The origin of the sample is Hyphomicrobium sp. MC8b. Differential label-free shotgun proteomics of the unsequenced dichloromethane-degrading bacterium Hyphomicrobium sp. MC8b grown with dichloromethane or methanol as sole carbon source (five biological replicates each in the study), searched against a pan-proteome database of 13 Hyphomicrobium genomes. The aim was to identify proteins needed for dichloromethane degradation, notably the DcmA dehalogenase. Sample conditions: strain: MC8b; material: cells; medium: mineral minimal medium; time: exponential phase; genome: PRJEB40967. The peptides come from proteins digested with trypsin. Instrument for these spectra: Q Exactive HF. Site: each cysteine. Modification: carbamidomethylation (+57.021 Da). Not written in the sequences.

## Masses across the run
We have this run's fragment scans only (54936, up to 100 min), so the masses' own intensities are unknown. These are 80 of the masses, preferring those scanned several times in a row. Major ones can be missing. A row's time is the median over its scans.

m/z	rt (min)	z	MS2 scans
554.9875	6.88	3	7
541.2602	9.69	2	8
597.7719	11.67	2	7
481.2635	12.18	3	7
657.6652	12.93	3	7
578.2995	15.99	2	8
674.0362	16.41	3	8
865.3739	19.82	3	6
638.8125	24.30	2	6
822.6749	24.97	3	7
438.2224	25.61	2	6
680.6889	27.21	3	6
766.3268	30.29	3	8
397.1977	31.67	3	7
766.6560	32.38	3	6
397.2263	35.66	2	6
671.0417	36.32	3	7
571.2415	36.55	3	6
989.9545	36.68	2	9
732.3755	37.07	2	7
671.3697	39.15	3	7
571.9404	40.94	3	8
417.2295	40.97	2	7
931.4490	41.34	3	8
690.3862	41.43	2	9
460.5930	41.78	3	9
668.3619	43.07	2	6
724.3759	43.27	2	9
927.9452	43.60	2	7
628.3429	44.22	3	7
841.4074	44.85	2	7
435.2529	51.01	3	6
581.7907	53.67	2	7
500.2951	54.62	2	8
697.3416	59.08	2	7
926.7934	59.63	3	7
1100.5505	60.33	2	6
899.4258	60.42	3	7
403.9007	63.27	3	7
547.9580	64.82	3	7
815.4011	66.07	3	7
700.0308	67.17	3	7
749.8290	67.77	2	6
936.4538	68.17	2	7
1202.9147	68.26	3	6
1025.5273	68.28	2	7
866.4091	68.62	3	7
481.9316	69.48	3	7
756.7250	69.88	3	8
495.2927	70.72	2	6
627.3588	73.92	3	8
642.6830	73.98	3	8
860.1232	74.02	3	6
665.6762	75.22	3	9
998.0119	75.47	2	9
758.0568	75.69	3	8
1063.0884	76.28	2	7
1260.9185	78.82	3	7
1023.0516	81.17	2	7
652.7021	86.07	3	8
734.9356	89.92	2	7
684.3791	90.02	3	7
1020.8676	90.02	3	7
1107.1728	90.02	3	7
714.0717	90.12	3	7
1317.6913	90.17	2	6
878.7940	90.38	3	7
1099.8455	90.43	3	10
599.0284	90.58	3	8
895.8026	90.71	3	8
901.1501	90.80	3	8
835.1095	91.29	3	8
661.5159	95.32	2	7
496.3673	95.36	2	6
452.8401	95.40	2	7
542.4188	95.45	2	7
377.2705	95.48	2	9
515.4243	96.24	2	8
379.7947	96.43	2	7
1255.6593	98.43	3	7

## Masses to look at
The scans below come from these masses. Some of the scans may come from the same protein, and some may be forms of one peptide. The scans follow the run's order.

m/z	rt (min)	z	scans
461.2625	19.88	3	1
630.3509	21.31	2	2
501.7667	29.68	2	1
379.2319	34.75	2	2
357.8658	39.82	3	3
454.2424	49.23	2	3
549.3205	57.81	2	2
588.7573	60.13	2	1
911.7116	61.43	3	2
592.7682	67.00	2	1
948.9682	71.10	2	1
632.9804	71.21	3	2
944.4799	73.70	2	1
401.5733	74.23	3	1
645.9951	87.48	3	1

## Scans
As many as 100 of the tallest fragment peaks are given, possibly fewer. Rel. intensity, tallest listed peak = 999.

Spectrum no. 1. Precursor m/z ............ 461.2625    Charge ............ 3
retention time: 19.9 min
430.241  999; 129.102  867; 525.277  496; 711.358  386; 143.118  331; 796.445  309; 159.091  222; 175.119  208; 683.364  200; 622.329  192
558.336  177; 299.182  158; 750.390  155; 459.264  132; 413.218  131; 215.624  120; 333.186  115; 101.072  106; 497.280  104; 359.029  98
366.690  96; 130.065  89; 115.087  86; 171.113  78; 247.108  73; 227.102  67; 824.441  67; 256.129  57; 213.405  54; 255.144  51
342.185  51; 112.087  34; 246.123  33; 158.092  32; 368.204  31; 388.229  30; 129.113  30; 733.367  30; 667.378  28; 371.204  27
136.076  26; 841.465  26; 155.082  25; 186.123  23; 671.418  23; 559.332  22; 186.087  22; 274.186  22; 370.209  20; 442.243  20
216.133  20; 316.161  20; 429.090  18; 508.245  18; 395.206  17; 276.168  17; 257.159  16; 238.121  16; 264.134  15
Peak identities: none
Candidate: none found

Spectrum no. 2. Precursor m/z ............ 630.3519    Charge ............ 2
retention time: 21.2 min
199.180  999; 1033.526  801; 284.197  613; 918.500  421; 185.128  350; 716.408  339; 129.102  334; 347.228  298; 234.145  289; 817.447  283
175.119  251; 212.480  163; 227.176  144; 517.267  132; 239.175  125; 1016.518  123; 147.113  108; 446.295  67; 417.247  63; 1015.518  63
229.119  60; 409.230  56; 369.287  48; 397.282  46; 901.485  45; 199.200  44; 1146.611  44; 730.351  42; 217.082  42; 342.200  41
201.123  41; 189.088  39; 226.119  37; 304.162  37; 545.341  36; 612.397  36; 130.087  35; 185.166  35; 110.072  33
Peak identities: {"a2": 199.18, "y9": 1033.53, "y8": 918.50, "y6": 716.41, "y7": 817.45, "y1": 175.12, "b2": 227.18, "y9^2": 517.27, "y3": 417.25, "y9-H2O": 1015.52, "int. ID": 229.12, "y7^2": 409.23, "y10": 1146.61, "int. DT": 217.08, "b3": 342.20, "int. ID-CO": 201.12, "int. DT-CO": 189.09, "y2": 304.16, "y4": 545.34}
Candidate: LIDTTGNKIER (prob. 0.99)
Protein: Exopolyphosphatase / guanosine-5'-triphosphate,3'-diphosphate pyrophosphatase (SAMN04488557_2819, A0A1I7NQD6, Hyphomicrobium facile)

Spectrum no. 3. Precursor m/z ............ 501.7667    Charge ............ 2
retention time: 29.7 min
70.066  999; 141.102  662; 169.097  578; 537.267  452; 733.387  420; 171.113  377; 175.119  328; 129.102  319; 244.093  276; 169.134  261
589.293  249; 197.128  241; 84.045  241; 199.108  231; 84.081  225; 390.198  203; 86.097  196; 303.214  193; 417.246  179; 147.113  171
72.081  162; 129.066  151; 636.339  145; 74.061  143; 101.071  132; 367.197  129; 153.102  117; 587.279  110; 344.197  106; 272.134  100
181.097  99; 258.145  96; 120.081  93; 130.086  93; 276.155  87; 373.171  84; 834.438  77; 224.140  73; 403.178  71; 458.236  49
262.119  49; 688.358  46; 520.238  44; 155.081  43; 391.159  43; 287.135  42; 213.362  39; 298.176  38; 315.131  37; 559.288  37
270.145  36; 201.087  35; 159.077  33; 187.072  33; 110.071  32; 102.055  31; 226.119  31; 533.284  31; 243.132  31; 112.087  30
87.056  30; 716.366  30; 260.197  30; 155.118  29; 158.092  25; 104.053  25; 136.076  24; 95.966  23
Peak identities: {"imm(P)": 70.07, "a2": 141.10, "b2": 169.10, "y4": 537.27, "y6": 733.39, "int. PT-CO": 171.11, "y1-H2O": 129.10, "int. NE": 244.09, "int. PV-CO": 169.13, "int. PV": 197.13, "imm(E-H2O)": 84.05, "int. PT": 199.11, "imm(K-NH3)": 84.08, "y3": 390.20, "y1": 147.11, "imm(V)": 72.08, "y5": 636.34, "imm(T)": 74.06, "b4": 367.20, "int. PVFNE": 587.28, "int. PVF": 344.20, "int. PT-H2O": 181.10, "y2-H2O": 258.15, "imm(F)": 120.08, "y1-NH3": 130.09, "y2": 276.16, "y3-NH3": 373.17, "y7": 834.44, "int. PVFN": 458.24, "int. FN": 262.12, "y4-NH3": 520.24, "int. FNE": 391.16, "int. TPV": 298.18, "b3": 270.15, "imm(E)": 102.06, "imm(N)": 87.06, "y6-NH3": 716.37}
Candidate: APTPVFNEK (prob. 0.99)
Protein: Exopolyphosphatase / guanosine-5'-triphosphate,3'-diphosphate pyrophosphatase (SAMN04488557_2819, A0A1I7NQD6, Hyphomicrobium facile)

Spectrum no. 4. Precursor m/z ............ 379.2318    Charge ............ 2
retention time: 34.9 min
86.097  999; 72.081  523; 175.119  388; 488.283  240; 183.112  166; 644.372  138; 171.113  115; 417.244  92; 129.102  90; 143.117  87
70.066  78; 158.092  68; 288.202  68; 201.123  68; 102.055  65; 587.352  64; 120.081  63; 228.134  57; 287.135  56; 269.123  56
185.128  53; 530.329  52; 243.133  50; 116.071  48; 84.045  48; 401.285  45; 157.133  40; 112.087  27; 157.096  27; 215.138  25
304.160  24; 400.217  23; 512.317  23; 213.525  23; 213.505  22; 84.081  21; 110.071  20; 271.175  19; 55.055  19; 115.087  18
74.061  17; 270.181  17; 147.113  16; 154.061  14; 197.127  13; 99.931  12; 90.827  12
Peak identities: {"imm(L/I)": 86.10, "imm(V)": 72.08, "y1": 175.12, "y4": 488.28, "y6": 644.37, "b2": 171.11, "y3": 417.24, "int. GV-CO": 129.10, "a2": 143.12, "y1-NH3": 158.09, "imm(E)": 102.06, "y5": 587.35, "int. GVA": 228.13, "y2-NH3": 287.14, "int. AI": 185.13, "int. IE": 243.13, "imm(E-H2O)": 84.05, "int. AI-CO": 157.13, "imm(R-NH3)": 112.09, "int. GV": 157.10, "int. IE-CO": 215.14, "y2": 304.16, "y3-NH3": 400.22, "b3": 270.18}
Candidate: IGVAIER (prob. 0.50); or LGVALER (prob. 0.50)
Protein: Molybdopterin dinucleotide-binding region (HYPDE_31478, N0BCX9, Hyphomicrobium denitrificans)

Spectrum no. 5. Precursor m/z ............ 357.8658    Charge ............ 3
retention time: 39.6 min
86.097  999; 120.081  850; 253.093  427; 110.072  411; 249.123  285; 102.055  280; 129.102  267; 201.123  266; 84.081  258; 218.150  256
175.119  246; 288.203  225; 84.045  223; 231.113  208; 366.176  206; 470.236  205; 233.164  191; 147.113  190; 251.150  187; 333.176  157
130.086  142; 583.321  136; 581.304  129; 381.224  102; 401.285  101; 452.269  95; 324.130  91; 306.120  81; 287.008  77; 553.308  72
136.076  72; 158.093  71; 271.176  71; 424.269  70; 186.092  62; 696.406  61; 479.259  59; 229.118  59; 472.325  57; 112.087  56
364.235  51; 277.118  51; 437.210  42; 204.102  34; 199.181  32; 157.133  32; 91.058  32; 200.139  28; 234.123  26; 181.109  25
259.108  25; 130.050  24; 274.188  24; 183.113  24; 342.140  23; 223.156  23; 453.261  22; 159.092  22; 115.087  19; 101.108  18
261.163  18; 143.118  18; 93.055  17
Peak identities: {"imm(L/I)": 86.10, "imm(F)": 120.08, "int. HD": 253.09, "imm(H)": 110.07, "int. EF-CO": 249.12, "imm(E)": 102.06, "y1-H2O": 129.10, "a2": 201.12, "imm(K-NH3)": 84.08, "y2": 218.15, "imm(E-H2O)": 84.05, "int. LHD": 366.18, "y4": 470.24, "y1": 147.11, "int. LH": 251.15, "y3": 333.18, "y1-NH3": 130.09, "y5": 583.32, "int. HDA": 324.13, "y6": 696.41, "int. LLHD": 479.26, "b2": 229.12, "int. LLH": 364.24, "int. EF": 277.12, "y2-H2O": 200.14, "int. EF-H2O": 259.11, "int. LH-CO": 223.16, "imm(K)": 101.11}
Candidate: VEFLLHDAK (prob. 0.99)
Protein: Molybdopterin dinucleotide-binding region (HYPDE_31478, N0BCX9, Hyphomicrobium denitrificans)

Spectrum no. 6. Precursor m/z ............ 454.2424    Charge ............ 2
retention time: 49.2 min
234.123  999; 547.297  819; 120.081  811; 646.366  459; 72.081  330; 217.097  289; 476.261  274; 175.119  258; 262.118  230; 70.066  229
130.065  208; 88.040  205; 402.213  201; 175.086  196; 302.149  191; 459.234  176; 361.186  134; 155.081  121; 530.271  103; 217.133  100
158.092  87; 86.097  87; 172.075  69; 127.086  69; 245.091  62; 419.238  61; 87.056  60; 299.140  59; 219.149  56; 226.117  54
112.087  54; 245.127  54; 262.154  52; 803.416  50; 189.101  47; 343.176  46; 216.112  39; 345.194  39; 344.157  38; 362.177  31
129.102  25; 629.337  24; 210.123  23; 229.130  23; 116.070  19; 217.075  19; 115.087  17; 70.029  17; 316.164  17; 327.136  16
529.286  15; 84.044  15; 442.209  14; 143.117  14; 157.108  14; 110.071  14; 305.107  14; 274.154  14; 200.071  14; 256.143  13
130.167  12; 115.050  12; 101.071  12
Peak identities: {"a2": 234.12, "y5": 547.30, "imm(F)": 120.08, "y6": 646.37, "imm(V)": 72.08, "y4": 476.26, "y1": 175.12, "b2": 262.12, "imm(P)": 70.07, "y3-NH3": 402.21, "int. GPF": 302.15, "y4-NH3": 459.23, "b3": 361.19, "int. GP": 155.08, "y5-NH3": 530.27, "int. PF-CO": 217.13, "y1-NH3": 158.09, "int. GP-CO": 127.09, "b2-NH3": 245.09, "y3": 419.24, "a1": 87.06, "int. AGP": 226.12, "imm(R-NH3)": 112.09, "int. PF": 245.13, "b3-H2O": 343.18, "b3-NH3": 344.16, "y6-NH3": 629.34, "y1-H2O": 157.11, "y5^2": 274.15}
Candidate: NFVAGPFR (prob. 0.99)
Protein: Molybdopterin dinucleotide-binding region (HYPDE_31478, N0BCX9, Hyphomicrobium denitrificans)

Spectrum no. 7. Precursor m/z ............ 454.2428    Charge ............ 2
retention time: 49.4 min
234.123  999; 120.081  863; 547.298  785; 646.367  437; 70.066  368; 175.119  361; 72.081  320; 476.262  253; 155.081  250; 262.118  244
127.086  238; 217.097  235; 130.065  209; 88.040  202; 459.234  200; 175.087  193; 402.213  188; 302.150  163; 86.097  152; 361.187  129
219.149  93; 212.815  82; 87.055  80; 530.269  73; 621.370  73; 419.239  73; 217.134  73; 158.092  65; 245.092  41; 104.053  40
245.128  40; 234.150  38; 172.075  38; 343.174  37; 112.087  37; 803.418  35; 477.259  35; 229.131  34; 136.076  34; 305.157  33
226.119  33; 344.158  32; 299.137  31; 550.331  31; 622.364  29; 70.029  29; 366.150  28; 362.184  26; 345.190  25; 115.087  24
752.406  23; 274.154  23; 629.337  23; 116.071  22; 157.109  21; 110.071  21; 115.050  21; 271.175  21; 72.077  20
The same precursor as scan 6 and at about the same time. Shared peaks include scan 6's b2, b3, y1, y3, y4, y5, y5^2 and y6.
Peak identities: {"a2": 234.12, "imm(F)": 120.08, "y5": 547.30, "y6": 646.37, "imm(P)": 70.07, "y1": 175.12, "imm(V)": 72.08, "y4": 476.26, "int. GP": 155.08, "b2": 262.12, "int. GP-CO": 127.09, "y4-NH3": 459.23, "y3-NH3": 402.21, "int. GPF": 302.15, "b3": 361.19, "a1": 87.06, "y5-NH3": 530.27, "y3": 419.24, "int. PF-CO": 217.13, "y1-NH3": 158.09, "b2-NH3": 245.09, "int. PF": 245.13, "b3-H2O": 343.17, "imm(R-NH3)": 112.09, "y2-NH3": 305.16, "int. AGP": 226.12, "b3-NH3": 344.16, "y5^2": 274.15, "y6-NH3": 629.34, "y1-H2O": 157.11}
Candidate: NFVAGPFR (prob. 0.99)
Protein: Molybdopterin dinucleotide-binding region (HYPDE_31478, N0BCX9, Hyphomicrobium denitrificans)

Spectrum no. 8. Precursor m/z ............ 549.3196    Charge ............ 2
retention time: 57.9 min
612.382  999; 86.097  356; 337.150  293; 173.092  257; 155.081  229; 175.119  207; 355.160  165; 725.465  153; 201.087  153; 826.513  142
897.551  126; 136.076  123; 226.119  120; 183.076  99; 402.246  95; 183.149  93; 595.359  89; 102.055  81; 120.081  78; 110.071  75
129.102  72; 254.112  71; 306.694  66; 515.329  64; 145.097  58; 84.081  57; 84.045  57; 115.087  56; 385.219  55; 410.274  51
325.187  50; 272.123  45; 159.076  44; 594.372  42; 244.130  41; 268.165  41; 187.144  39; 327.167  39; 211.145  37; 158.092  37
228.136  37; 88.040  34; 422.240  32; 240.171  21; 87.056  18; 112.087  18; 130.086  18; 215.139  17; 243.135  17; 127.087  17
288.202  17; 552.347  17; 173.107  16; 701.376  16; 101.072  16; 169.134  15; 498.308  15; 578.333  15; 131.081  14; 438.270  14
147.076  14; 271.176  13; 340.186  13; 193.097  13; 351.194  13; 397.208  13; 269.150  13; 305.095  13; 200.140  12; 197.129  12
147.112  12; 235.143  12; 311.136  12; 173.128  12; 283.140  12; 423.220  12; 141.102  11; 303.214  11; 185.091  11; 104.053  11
Peak identities: {"y6": 612.38, "imm(L/I)": 86.10, "a2": 173.09, "y1": 175.12, "b4-H2O": 355.16, "y7": 725.47, "b2": 201.09, "y8": 826.51, "y9": 897.55, "b2-H2O": 183.08, "y4": 402.25, "int. LP-CO": 183.15, "y6-NH3": 595.36, "a1": 102.06, "b3-H2O": 254.11, "y6^2": 306.69, "y5": 515.33, "imm(E-H2O)": 84.05, "y4-NH3": 385.22, "int. PLGG": 325.19, "b3": 272.12, "a3": 244.13, "int. PLG": 268.17, "int. TL-CO": 187.14, "int. LP": 211.15, "y1-NH3": 158.09, "int. LGG": 228.14, "imm(R-NH3)": 112.09, "int. TL": 215.14, "y2": 288.20, "y5-NH3": 498.31, "int. PLGGL": 438.27, "y2-NH3": 271.18, "int. TL-H2O": 197.13}
Candidate: EAATLPLGGLR (prob. 0.99)
Protein: Exopolyphosphatase / guanosine-5'-triphosphate,3'-diphosphate pyrophosphatase (SAMN04488557_2819, A0A1I7NQD6, Hyphomicrobium facile)

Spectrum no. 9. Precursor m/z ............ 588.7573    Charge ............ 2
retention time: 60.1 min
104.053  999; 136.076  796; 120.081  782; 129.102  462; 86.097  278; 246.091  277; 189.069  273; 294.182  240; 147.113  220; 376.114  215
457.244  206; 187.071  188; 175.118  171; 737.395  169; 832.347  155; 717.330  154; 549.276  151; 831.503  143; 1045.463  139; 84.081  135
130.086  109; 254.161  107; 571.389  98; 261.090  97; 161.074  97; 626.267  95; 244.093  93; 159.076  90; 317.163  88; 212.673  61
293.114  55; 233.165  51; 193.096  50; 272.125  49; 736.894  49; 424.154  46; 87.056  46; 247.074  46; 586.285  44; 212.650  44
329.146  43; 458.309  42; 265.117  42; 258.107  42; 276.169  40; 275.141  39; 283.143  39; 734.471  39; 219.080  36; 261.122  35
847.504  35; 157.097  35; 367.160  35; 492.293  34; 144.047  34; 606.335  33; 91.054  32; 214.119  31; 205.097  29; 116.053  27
Peak identities: {"imm(M)": 104.05, "imm(Y)": 136.08, "imm(F)": 120.08, "y1-H2O": 129.10, "b3": 246.09, "b2": 189.07, "y2": 294.18, "y1": 147.11, "int. DME": 376.11, "y3": 457.24, "y6": 832.35, "y5": 717.33, "y9": 1045.46, "imm(K-NH3)": 84.08, "y1-NH3": 130.09, "int. ME": 261.09, "a2": 161.07, "int. EY": 293.11, "int. GVD": 272.13, "int. MEY": 424.15, "int. DM": 247.07, "y4": 586.29, "int. GGVD": 329.15, "int. EY-CO": 265.12, "y2-H2O": 276.17, "int. DM-CO": 219.08, "int. GV": 157.10, "int. GGV": 214.12}
Candidate: MGGVDMEYFK (prob. 0.99)
Protein: a variant or close relative of Molybdopterin dinucleotide-binding region (HYPDE_31478, N0BCX9, Hyphomicrobium denitrificans)

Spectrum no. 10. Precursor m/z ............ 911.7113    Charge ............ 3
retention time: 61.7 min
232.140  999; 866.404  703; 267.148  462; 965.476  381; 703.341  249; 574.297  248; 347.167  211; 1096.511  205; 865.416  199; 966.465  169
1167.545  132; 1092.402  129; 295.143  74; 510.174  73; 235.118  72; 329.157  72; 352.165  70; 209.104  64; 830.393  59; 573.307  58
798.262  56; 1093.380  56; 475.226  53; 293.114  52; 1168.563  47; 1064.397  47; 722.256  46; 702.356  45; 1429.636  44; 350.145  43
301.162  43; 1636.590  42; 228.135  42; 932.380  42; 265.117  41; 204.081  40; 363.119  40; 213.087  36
Peak identities: {"y2": 232.14, "a2": 267.15, "y3": 347.17, "b9": 1092.40, "b2": 295.14, "int. CPHD": 510.17, "y3-H2O": 329.16, "b3": 352.17, "y10": 1168.56, "int. PHDCPD": 722.26, "y12": 1429.64, "int. PHD": 350.15}
Candidate: FFGACPHDCPDTCSMIYEVVDGR (prob. 0.90)
Protein: Molybdopterin dinucleotide-binding region (HYPDE_31478, N0BCX9, Hyphomicrobium denitrificans)

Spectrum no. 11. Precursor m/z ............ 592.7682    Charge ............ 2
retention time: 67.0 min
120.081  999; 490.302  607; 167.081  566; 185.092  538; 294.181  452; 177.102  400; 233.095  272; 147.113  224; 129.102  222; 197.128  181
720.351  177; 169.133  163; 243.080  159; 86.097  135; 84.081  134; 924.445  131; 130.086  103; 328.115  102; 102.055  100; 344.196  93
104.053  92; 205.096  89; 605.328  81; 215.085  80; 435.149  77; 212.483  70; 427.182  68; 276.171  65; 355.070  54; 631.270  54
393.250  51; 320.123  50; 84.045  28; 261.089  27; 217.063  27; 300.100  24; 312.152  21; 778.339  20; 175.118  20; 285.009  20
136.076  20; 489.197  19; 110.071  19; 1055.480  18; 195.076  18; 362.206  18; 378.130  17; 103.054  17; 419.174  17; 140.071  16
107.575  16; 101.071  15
Peak identities: {"imm(F)": 120.08, "y4": 490.30, "y2": 294.18, "int. GF-CO": 177.10, "a2": 233.10, "y1": 147.11, "y1-H2O": 129.10, "int. PV": 197.13, "y6": 720.35, "int. PV-CO": 169.13, "b2-H2O": 243.08, "imm(K-NH3)": 84.08, "y8": 924.45, "y1-NH3": 130.09, "int. DDP": 328.12, "a1": 102.06, "int. PVF": 344.20, "imm(M)": 104.05, "int. GF": 205.10, "y5": 605.33, "int. GFDD": 435.15, "int. DDPV": 427.18, "y2-H2O": 276.17, "y3": 393.25, "int. GFD": 320.12, "imm(E-H2O)": 84.05, "b2": 261.09, "b3-H2O": 300.10, "int. DPV": 312.15, "y9": 1055.48, "int. FDD": 378.13}
Candidate: EMGFDDPVFK (prob. 0.99)
Protein: Molybdopterin dinucleotide-binding region (HYPDE_31478, N0BCX9, Hyphomicrobium denitrificans)

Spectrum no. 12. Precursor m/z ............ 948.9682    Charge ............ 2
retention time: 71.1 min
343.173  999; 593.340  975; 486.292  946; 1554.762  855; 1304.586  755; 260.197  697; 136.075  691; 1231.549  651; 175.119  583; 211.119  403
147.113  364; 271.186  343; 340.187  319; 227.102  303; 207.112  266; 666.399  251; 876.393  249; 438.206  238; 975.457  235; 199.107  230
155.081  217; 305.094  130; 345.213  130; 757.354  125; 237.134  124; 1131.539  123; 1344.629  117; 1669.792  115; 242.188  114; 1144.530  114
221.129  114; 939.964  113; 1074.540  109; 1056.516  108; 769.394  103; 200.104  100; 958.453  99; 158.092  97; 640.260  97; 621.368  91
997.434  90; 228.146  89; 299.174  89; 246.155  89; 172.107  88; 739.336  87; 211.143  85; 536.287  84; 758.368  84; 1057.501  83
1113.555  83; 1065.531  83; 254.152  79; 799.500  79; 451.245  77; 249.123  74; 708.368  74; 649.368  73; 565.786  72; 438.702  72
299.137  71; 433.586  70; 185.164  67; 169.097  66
Peak identities: {"b3": 343.17, "y5": 593.34, "y13": 1554.76, "b11": 1304.59, "imm(Y)": 136.08, "y10": 1231.55, "y1": 175.12, "b2-NH3": 211.12, "b6": 666.40, "y11": 1344.63, "y14": 1669.79, "p-H2O^2": 939.96, "y1-NH3": 158.09, "y8": 997.43, "b2": 228.15, "int. PL": 211.14, "b5-NH3": 536.29, "y6": 708.37, "b6-NH3": 649.37}
Candidate: ARDPLISFCEDYAALR (prob. 0.50); or ARDPLLSFCEDYAALR (prob. 0.50)
Protein: Exopolyphosphatase / guanosine-5'-triphosphate,3'-diphosphate pyrophosphatase (SAMN04488557_2819, A0A1I7NQD6, Hyphomicrobium facile)

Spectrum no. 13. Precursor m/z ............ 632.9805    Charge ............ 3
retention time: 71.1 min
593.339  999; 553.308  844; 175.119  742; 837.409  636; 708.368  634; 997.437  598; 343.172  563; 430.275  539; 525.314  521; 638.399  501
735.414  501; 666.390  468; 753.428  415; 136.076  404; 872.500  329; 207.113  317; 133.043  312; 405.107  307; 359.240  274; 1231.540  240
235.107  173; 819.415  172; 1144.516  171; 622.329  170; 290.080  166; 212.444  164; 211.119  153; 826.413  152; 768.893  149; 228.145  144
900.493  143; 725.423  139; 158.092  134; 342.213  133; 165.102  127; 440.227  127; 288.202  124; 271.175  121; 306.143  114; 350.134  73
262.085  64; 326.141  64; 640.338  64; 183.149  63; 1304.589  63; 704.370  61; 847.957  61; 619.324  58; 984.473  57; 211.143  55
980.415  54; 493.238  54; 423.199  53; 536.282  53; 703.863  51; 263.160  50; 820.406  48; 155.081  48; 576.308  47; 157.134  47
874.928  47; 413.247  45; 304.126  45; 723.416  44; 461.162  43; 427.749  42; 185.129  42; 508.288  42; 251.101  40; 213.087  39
Peak identities: {"y5": 593.34, "b5": 553.31, "y1": 175.12, "y7": 837.41, "y6": 708.37, "y8": 997.44, "b3": 343.17, "y4": 430.28, "a5": 525.31, "a6": 638.40, "b7-H2O": 735.41, "b6": 666.39, "b7": 753.43, "imm(Y)": 136.08, "a8": 872.50, "int. SF-CO": 207.11, "imm(C(cam))": 133.04, "int. CED": 405.11, "y3": 359.24, "y10": 1231.54, "int. SF": 235.11, "y9": 1144.52, "int. CE": 290.08, "b2-NH3": 211.12, "b2": 228.15, "b8": 900.49, "y1-NH3": 158.09, "y3-NH3": 342.21, "b4": 440.23, "y2": 288.20, "y2-NH3": 271.18, "int. YAA": 306.14, "int. DYA": 350.13, "int. CE-CO": 262.09, "int. PL-CO": 183.15, "b11": 1304.59, "int. PL": 211.14, "y8-NH3": 980.42, "b4-NH3": 423.20, "b5-NH3": 536.28, "y5-NH3": 576.31, "int. AL-CO": 157.13, "y4-NH3": 413.25, "int. AL": 185.13, "int. DP": 213.09}
Candidate: ARDPLISFCEDYAALR (prob. 0.50); or ARDPLLSFCEDYAALR (prob. 0.50)
Protein: Exopolyphosphatase / guanosine-5'-triphosphate,3'-diphosphate pyrophosphatase (SAMN04488557_2819, A0A1I7NQD6, Hyphomicrobium facile)

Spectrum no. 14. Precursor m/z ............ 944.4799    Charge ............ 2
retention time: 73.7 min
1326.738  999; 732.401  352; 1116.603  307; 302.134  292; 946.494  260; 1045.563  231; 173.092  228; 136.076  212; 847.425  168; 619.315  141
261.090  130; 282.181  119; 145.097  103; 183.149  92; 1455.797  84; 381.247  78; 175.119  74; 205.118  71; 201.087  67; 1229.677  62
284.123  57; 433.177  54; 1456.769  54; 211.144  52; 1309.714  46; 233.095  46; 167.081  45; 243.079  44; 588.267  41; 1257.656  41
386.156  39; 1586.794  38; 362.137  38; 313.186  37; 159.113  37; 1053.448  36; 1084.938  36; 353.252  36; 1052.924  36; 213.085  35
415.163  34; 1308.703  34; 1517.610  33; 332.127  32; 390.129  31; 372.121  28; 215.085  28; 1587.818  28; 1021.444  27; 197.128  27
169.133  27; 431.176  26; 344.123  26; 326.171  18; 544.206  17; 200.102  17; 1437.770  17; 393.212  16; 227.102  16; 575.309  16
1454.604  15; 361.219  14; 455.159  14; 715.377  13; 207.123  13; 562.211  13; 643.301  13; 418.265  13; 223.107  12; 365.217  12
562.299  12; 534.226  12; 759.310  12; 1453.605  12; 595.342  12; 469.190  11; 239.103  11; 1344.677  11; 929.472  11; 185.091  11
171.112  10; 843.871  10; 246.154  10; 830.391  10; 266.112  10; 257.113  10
Peak identities: {"y13": 1326.74, "y7": 732.40, "y11": 1116.60, "b3": 302.13, "b2": 173.09, "y8": 847.43, "y6": 619.32, "int. EM": 261.09, "a2": 145.10, "int. PI-CO": 183.15, "y1": 175.12, "int. AE": 201.09, "y12": 1229.68, "b3-H2O": 284.12, "b4": 433.18, "int. PI": 211.14, "y13-NH3": 1309.71, "int. EM-CO": 233.10, "int. EM-H2O": 243.08, "b4-H2O": 415.16, "int. AEM": 332.13, "b5-H2O": 544.21, "y14-H2O": 1437.77, "int. EP": 227.10, "y3": 361.22, "y7-NH3": 715.38, "b5": 562.21, "y5": 562.30, "a5": 534.23, "int. PIGVID": 595.34, "int. IG": 171.11, "y8-NH3": 830.39}
Candidate: TAEMEPIGVIDIGSNSVR (prob. 0.90); or TAEMEPIGIVDIGSNSVR (prob. 0.10)
Protein: a variant or close relative of Exopolyphosphatase / guanosine-5'-triphosphate,3'-diphosphate pyrophosphatase (SAMN04488557_2819, A0A1I7NQD6, Hyphomicrobium facile)

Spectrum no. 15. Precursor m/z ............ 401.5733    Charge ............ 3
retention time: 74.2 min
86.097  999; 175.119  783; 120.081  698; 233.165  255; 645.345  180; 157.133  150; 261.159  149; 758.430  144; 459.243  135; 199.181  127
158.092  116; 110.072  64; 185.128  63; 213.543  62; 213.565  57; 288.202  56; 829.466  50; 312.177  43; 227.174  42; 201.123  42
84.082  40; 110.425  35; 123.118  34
Peak identities: {"imm(L/I)": 86.10, "y1": 175.12, "imm(F)": 120.08, "a2": 233.17, "y5": 645.35, "int. LA-CO": 157.13, "b2": 261.16, "y6": 758.43, "y3": 459.24, "y1-NH3": 158.09, "imm(H)": 110.07, "int. LA": 185.13, "y7": 829.47, "y2": 312.18, "int. LS": 201.12}
Candidate: IFLALSVFHR (prob. 0.99)
Protein: Exopolyphosphatase / guanosine-5'-triphosphate,3'-diphosphate pyrophosphatase (SAMN04488557_2819, A0A1I7NQD6, Hyphomicrobium facile)

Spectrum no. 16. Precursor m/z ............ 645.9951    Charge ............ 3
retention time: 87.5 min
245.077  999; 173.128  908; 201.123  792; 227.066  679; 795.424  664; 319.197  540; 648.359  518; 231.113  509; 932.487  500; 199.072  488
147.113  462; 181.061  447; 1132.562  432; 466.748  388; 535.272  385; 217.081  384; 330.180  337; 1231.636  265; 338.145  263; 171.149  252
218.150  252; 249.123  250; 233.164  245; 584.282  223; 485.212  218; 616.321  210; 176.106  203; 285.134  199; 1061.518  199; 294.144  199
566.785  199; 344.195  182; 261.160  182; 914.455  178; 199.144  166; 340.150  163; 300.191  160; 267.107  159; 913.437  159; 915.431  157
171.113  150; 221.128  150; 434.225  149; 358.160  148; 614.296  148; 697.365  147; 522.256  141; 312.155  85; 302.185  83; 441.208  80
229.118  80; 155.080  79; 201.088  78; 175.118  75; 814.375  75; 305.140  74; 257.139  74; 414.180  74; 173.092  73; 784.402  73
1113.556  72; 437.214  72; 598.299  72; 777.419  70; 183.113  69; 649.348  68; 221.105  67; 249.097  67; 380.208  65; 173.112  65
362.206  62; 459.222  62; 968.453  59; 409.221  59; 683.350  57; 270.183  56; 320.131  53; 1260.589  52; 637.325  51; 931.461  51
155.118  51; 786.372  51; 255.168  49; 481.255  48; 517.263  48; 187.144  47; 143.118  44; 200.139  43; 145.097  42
Peak identities: {"b2": 245.08, "y2-NH3": 201.12, "b2-H2O": 227.07, "y7": 795.42, "y3": 319.20, "y6": 648.36, "int. FT-H2O": 231.11, "y8": 932.49, "y1": 147.11, "y10": 1132.56, "y8^2": 466.75, "y5": 535.27, "a2": 217.08, "y11": 1231.64, "int. AEH": 338.15, "int. VV-CO": 171.15, "y2": 218.15, "int. FT": 249.12, "int. LF-CO": 233.16, "int. AEHF": 485.21, "y11^2": 616.32, "int. HF": 285.13, "y9": 1061.52, "y10^2": 566.79, "int. LFT-H2O": 344.20, "int. LF": 261.16, "int. VV": 199.14, "b3-H2O": 340.15, "int. TVV": 300.19, "int. EH": 267.11, "int. VA": 171.11, "int. FT-CO": 221.13, "y4": 434.23, "b3": 358.16, "y9-H2O^2": 522.26, "int. DL": 229.12, "int. TA-H2O": 155.08, "int. AE": 201.09, "int. HF-CO": 257.14, "int. EHF": 414.18, "int. TA": 173.09, "int. VAEH": 437.21, "y7-H2O": 777.42, "int. EH-H2O": 249.10, "int. LFT": 362.21, "int. VVA": 270.18, "y5-H2O": 517.26, "int. VA-CO": 143.12, "y2-H2O": 200.14, "int. TA-CO": 145.10}
Candidate: EDLFTVVAEHFITDTAK (prob. 0.50); or EDLFTVVAEHFLTDTAK (prob. 0.50)
Protein: a variant or close relative of Molybdopterin dinucleotide-binding region (HYPDE_31478, N0BCX9, Hyphomicrobium denitrificans)

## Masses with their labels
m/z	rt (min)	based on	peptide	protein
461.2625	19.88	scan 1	unknown	-
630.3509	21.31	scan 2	LIDTTGNKIER	Exopolyphosphatase / guanosine-5'-triphosphate,3'-diphosphate pyrophosphatase (A0A1I7NQD6)
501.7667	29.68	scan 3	APTPVFNEK	Exopolyphosphatase / guanosine-5'-triphosphate,3'-diphosphate pyrophosphatase (A0A1I7NQD6)
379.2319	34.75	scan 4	IGVAIER (I or L uncertain)	Molybdopterin dinucleotide-binding region (N0BCX9)
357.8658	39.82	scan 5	VEFLLHDAK	Molybdopterin dinucleotide-binding region (N0BCX9)
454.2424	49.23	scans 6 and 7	NFVAGPFR	Molybdopterin dinucleotide-binding region (N0BCX9)
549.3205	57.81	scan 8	EAATLPLGGLR	Exopolyphosphatase / guanosine-5'-triphosphate,3'-diphosphate pyrophosphatase (A0A1I7NQD6)
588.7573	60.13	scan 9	MGGVDMEYFK	a variant or close relative of Molybdopterin dinucleotide-binding region (N0BCX9)
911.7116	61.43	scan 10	FFGACPHDCPDTCSMIYEVVDGR	Molybdopterin dinucleotide-binding region (N0BCX9)
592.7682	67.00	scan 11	EMGFDDPVFK	Molybdopterin dinucleotide-binding region (N0BCX9)
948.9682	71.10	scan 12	ARDPLISFCEDYAALR (I or L uncertain)	Exopolyphosphatase / guanosine-5'-triphosphate,3'-diphosphate pyrophosphatase (A0A1I7NQD6)
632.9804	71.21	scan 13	ARDPLISFCEDYAALR (I or L uncertain)	Exopolyphosphatase / guanosine-5'-triphosphate,3'-diphosphate pyrophosphatase (A0A1I7NQD6)
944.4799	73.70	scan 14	TAEMEPIGVIDIGSNSVR	a variant or close relative of Exopolyphosphatase / guanosine-5'-triphosphate,3'-diphosphate pyrophosphatase (A0A1I7NQD6)
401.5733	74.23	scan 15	IFLALSVFHR	Exopolyphosphatase / guanosine-5'-triphosphate,3'-diphosphate pyrophosphatase (A0A1I7NQD6)
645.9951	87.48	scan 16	EDLFTVVAEHFITDTAK (I or L uncertain)	a variant or close relative of Molybdopterin dinucleotide-binding region (N0BCX9)

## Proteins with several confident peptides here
- Scans 2, 3, 8, 12, 13, 14 and 15: 6 peptides of Exopolyphosphatase / guanosine-5'-triphosphate,3'-diphosphate pyrophosphatase (SAMN04488557_2819, A0A1I7NQD6, Hyphomicrobium facile) or of its close relatives.
- Scans 4, 5, 6, 7, 9, 10, 11 and 16: 7 peptides of Molybdopterin dinucleotide-binding region (HYPDE_31478, N0BCX9, Hyphomicrobium denitrificans) or of its close relatives.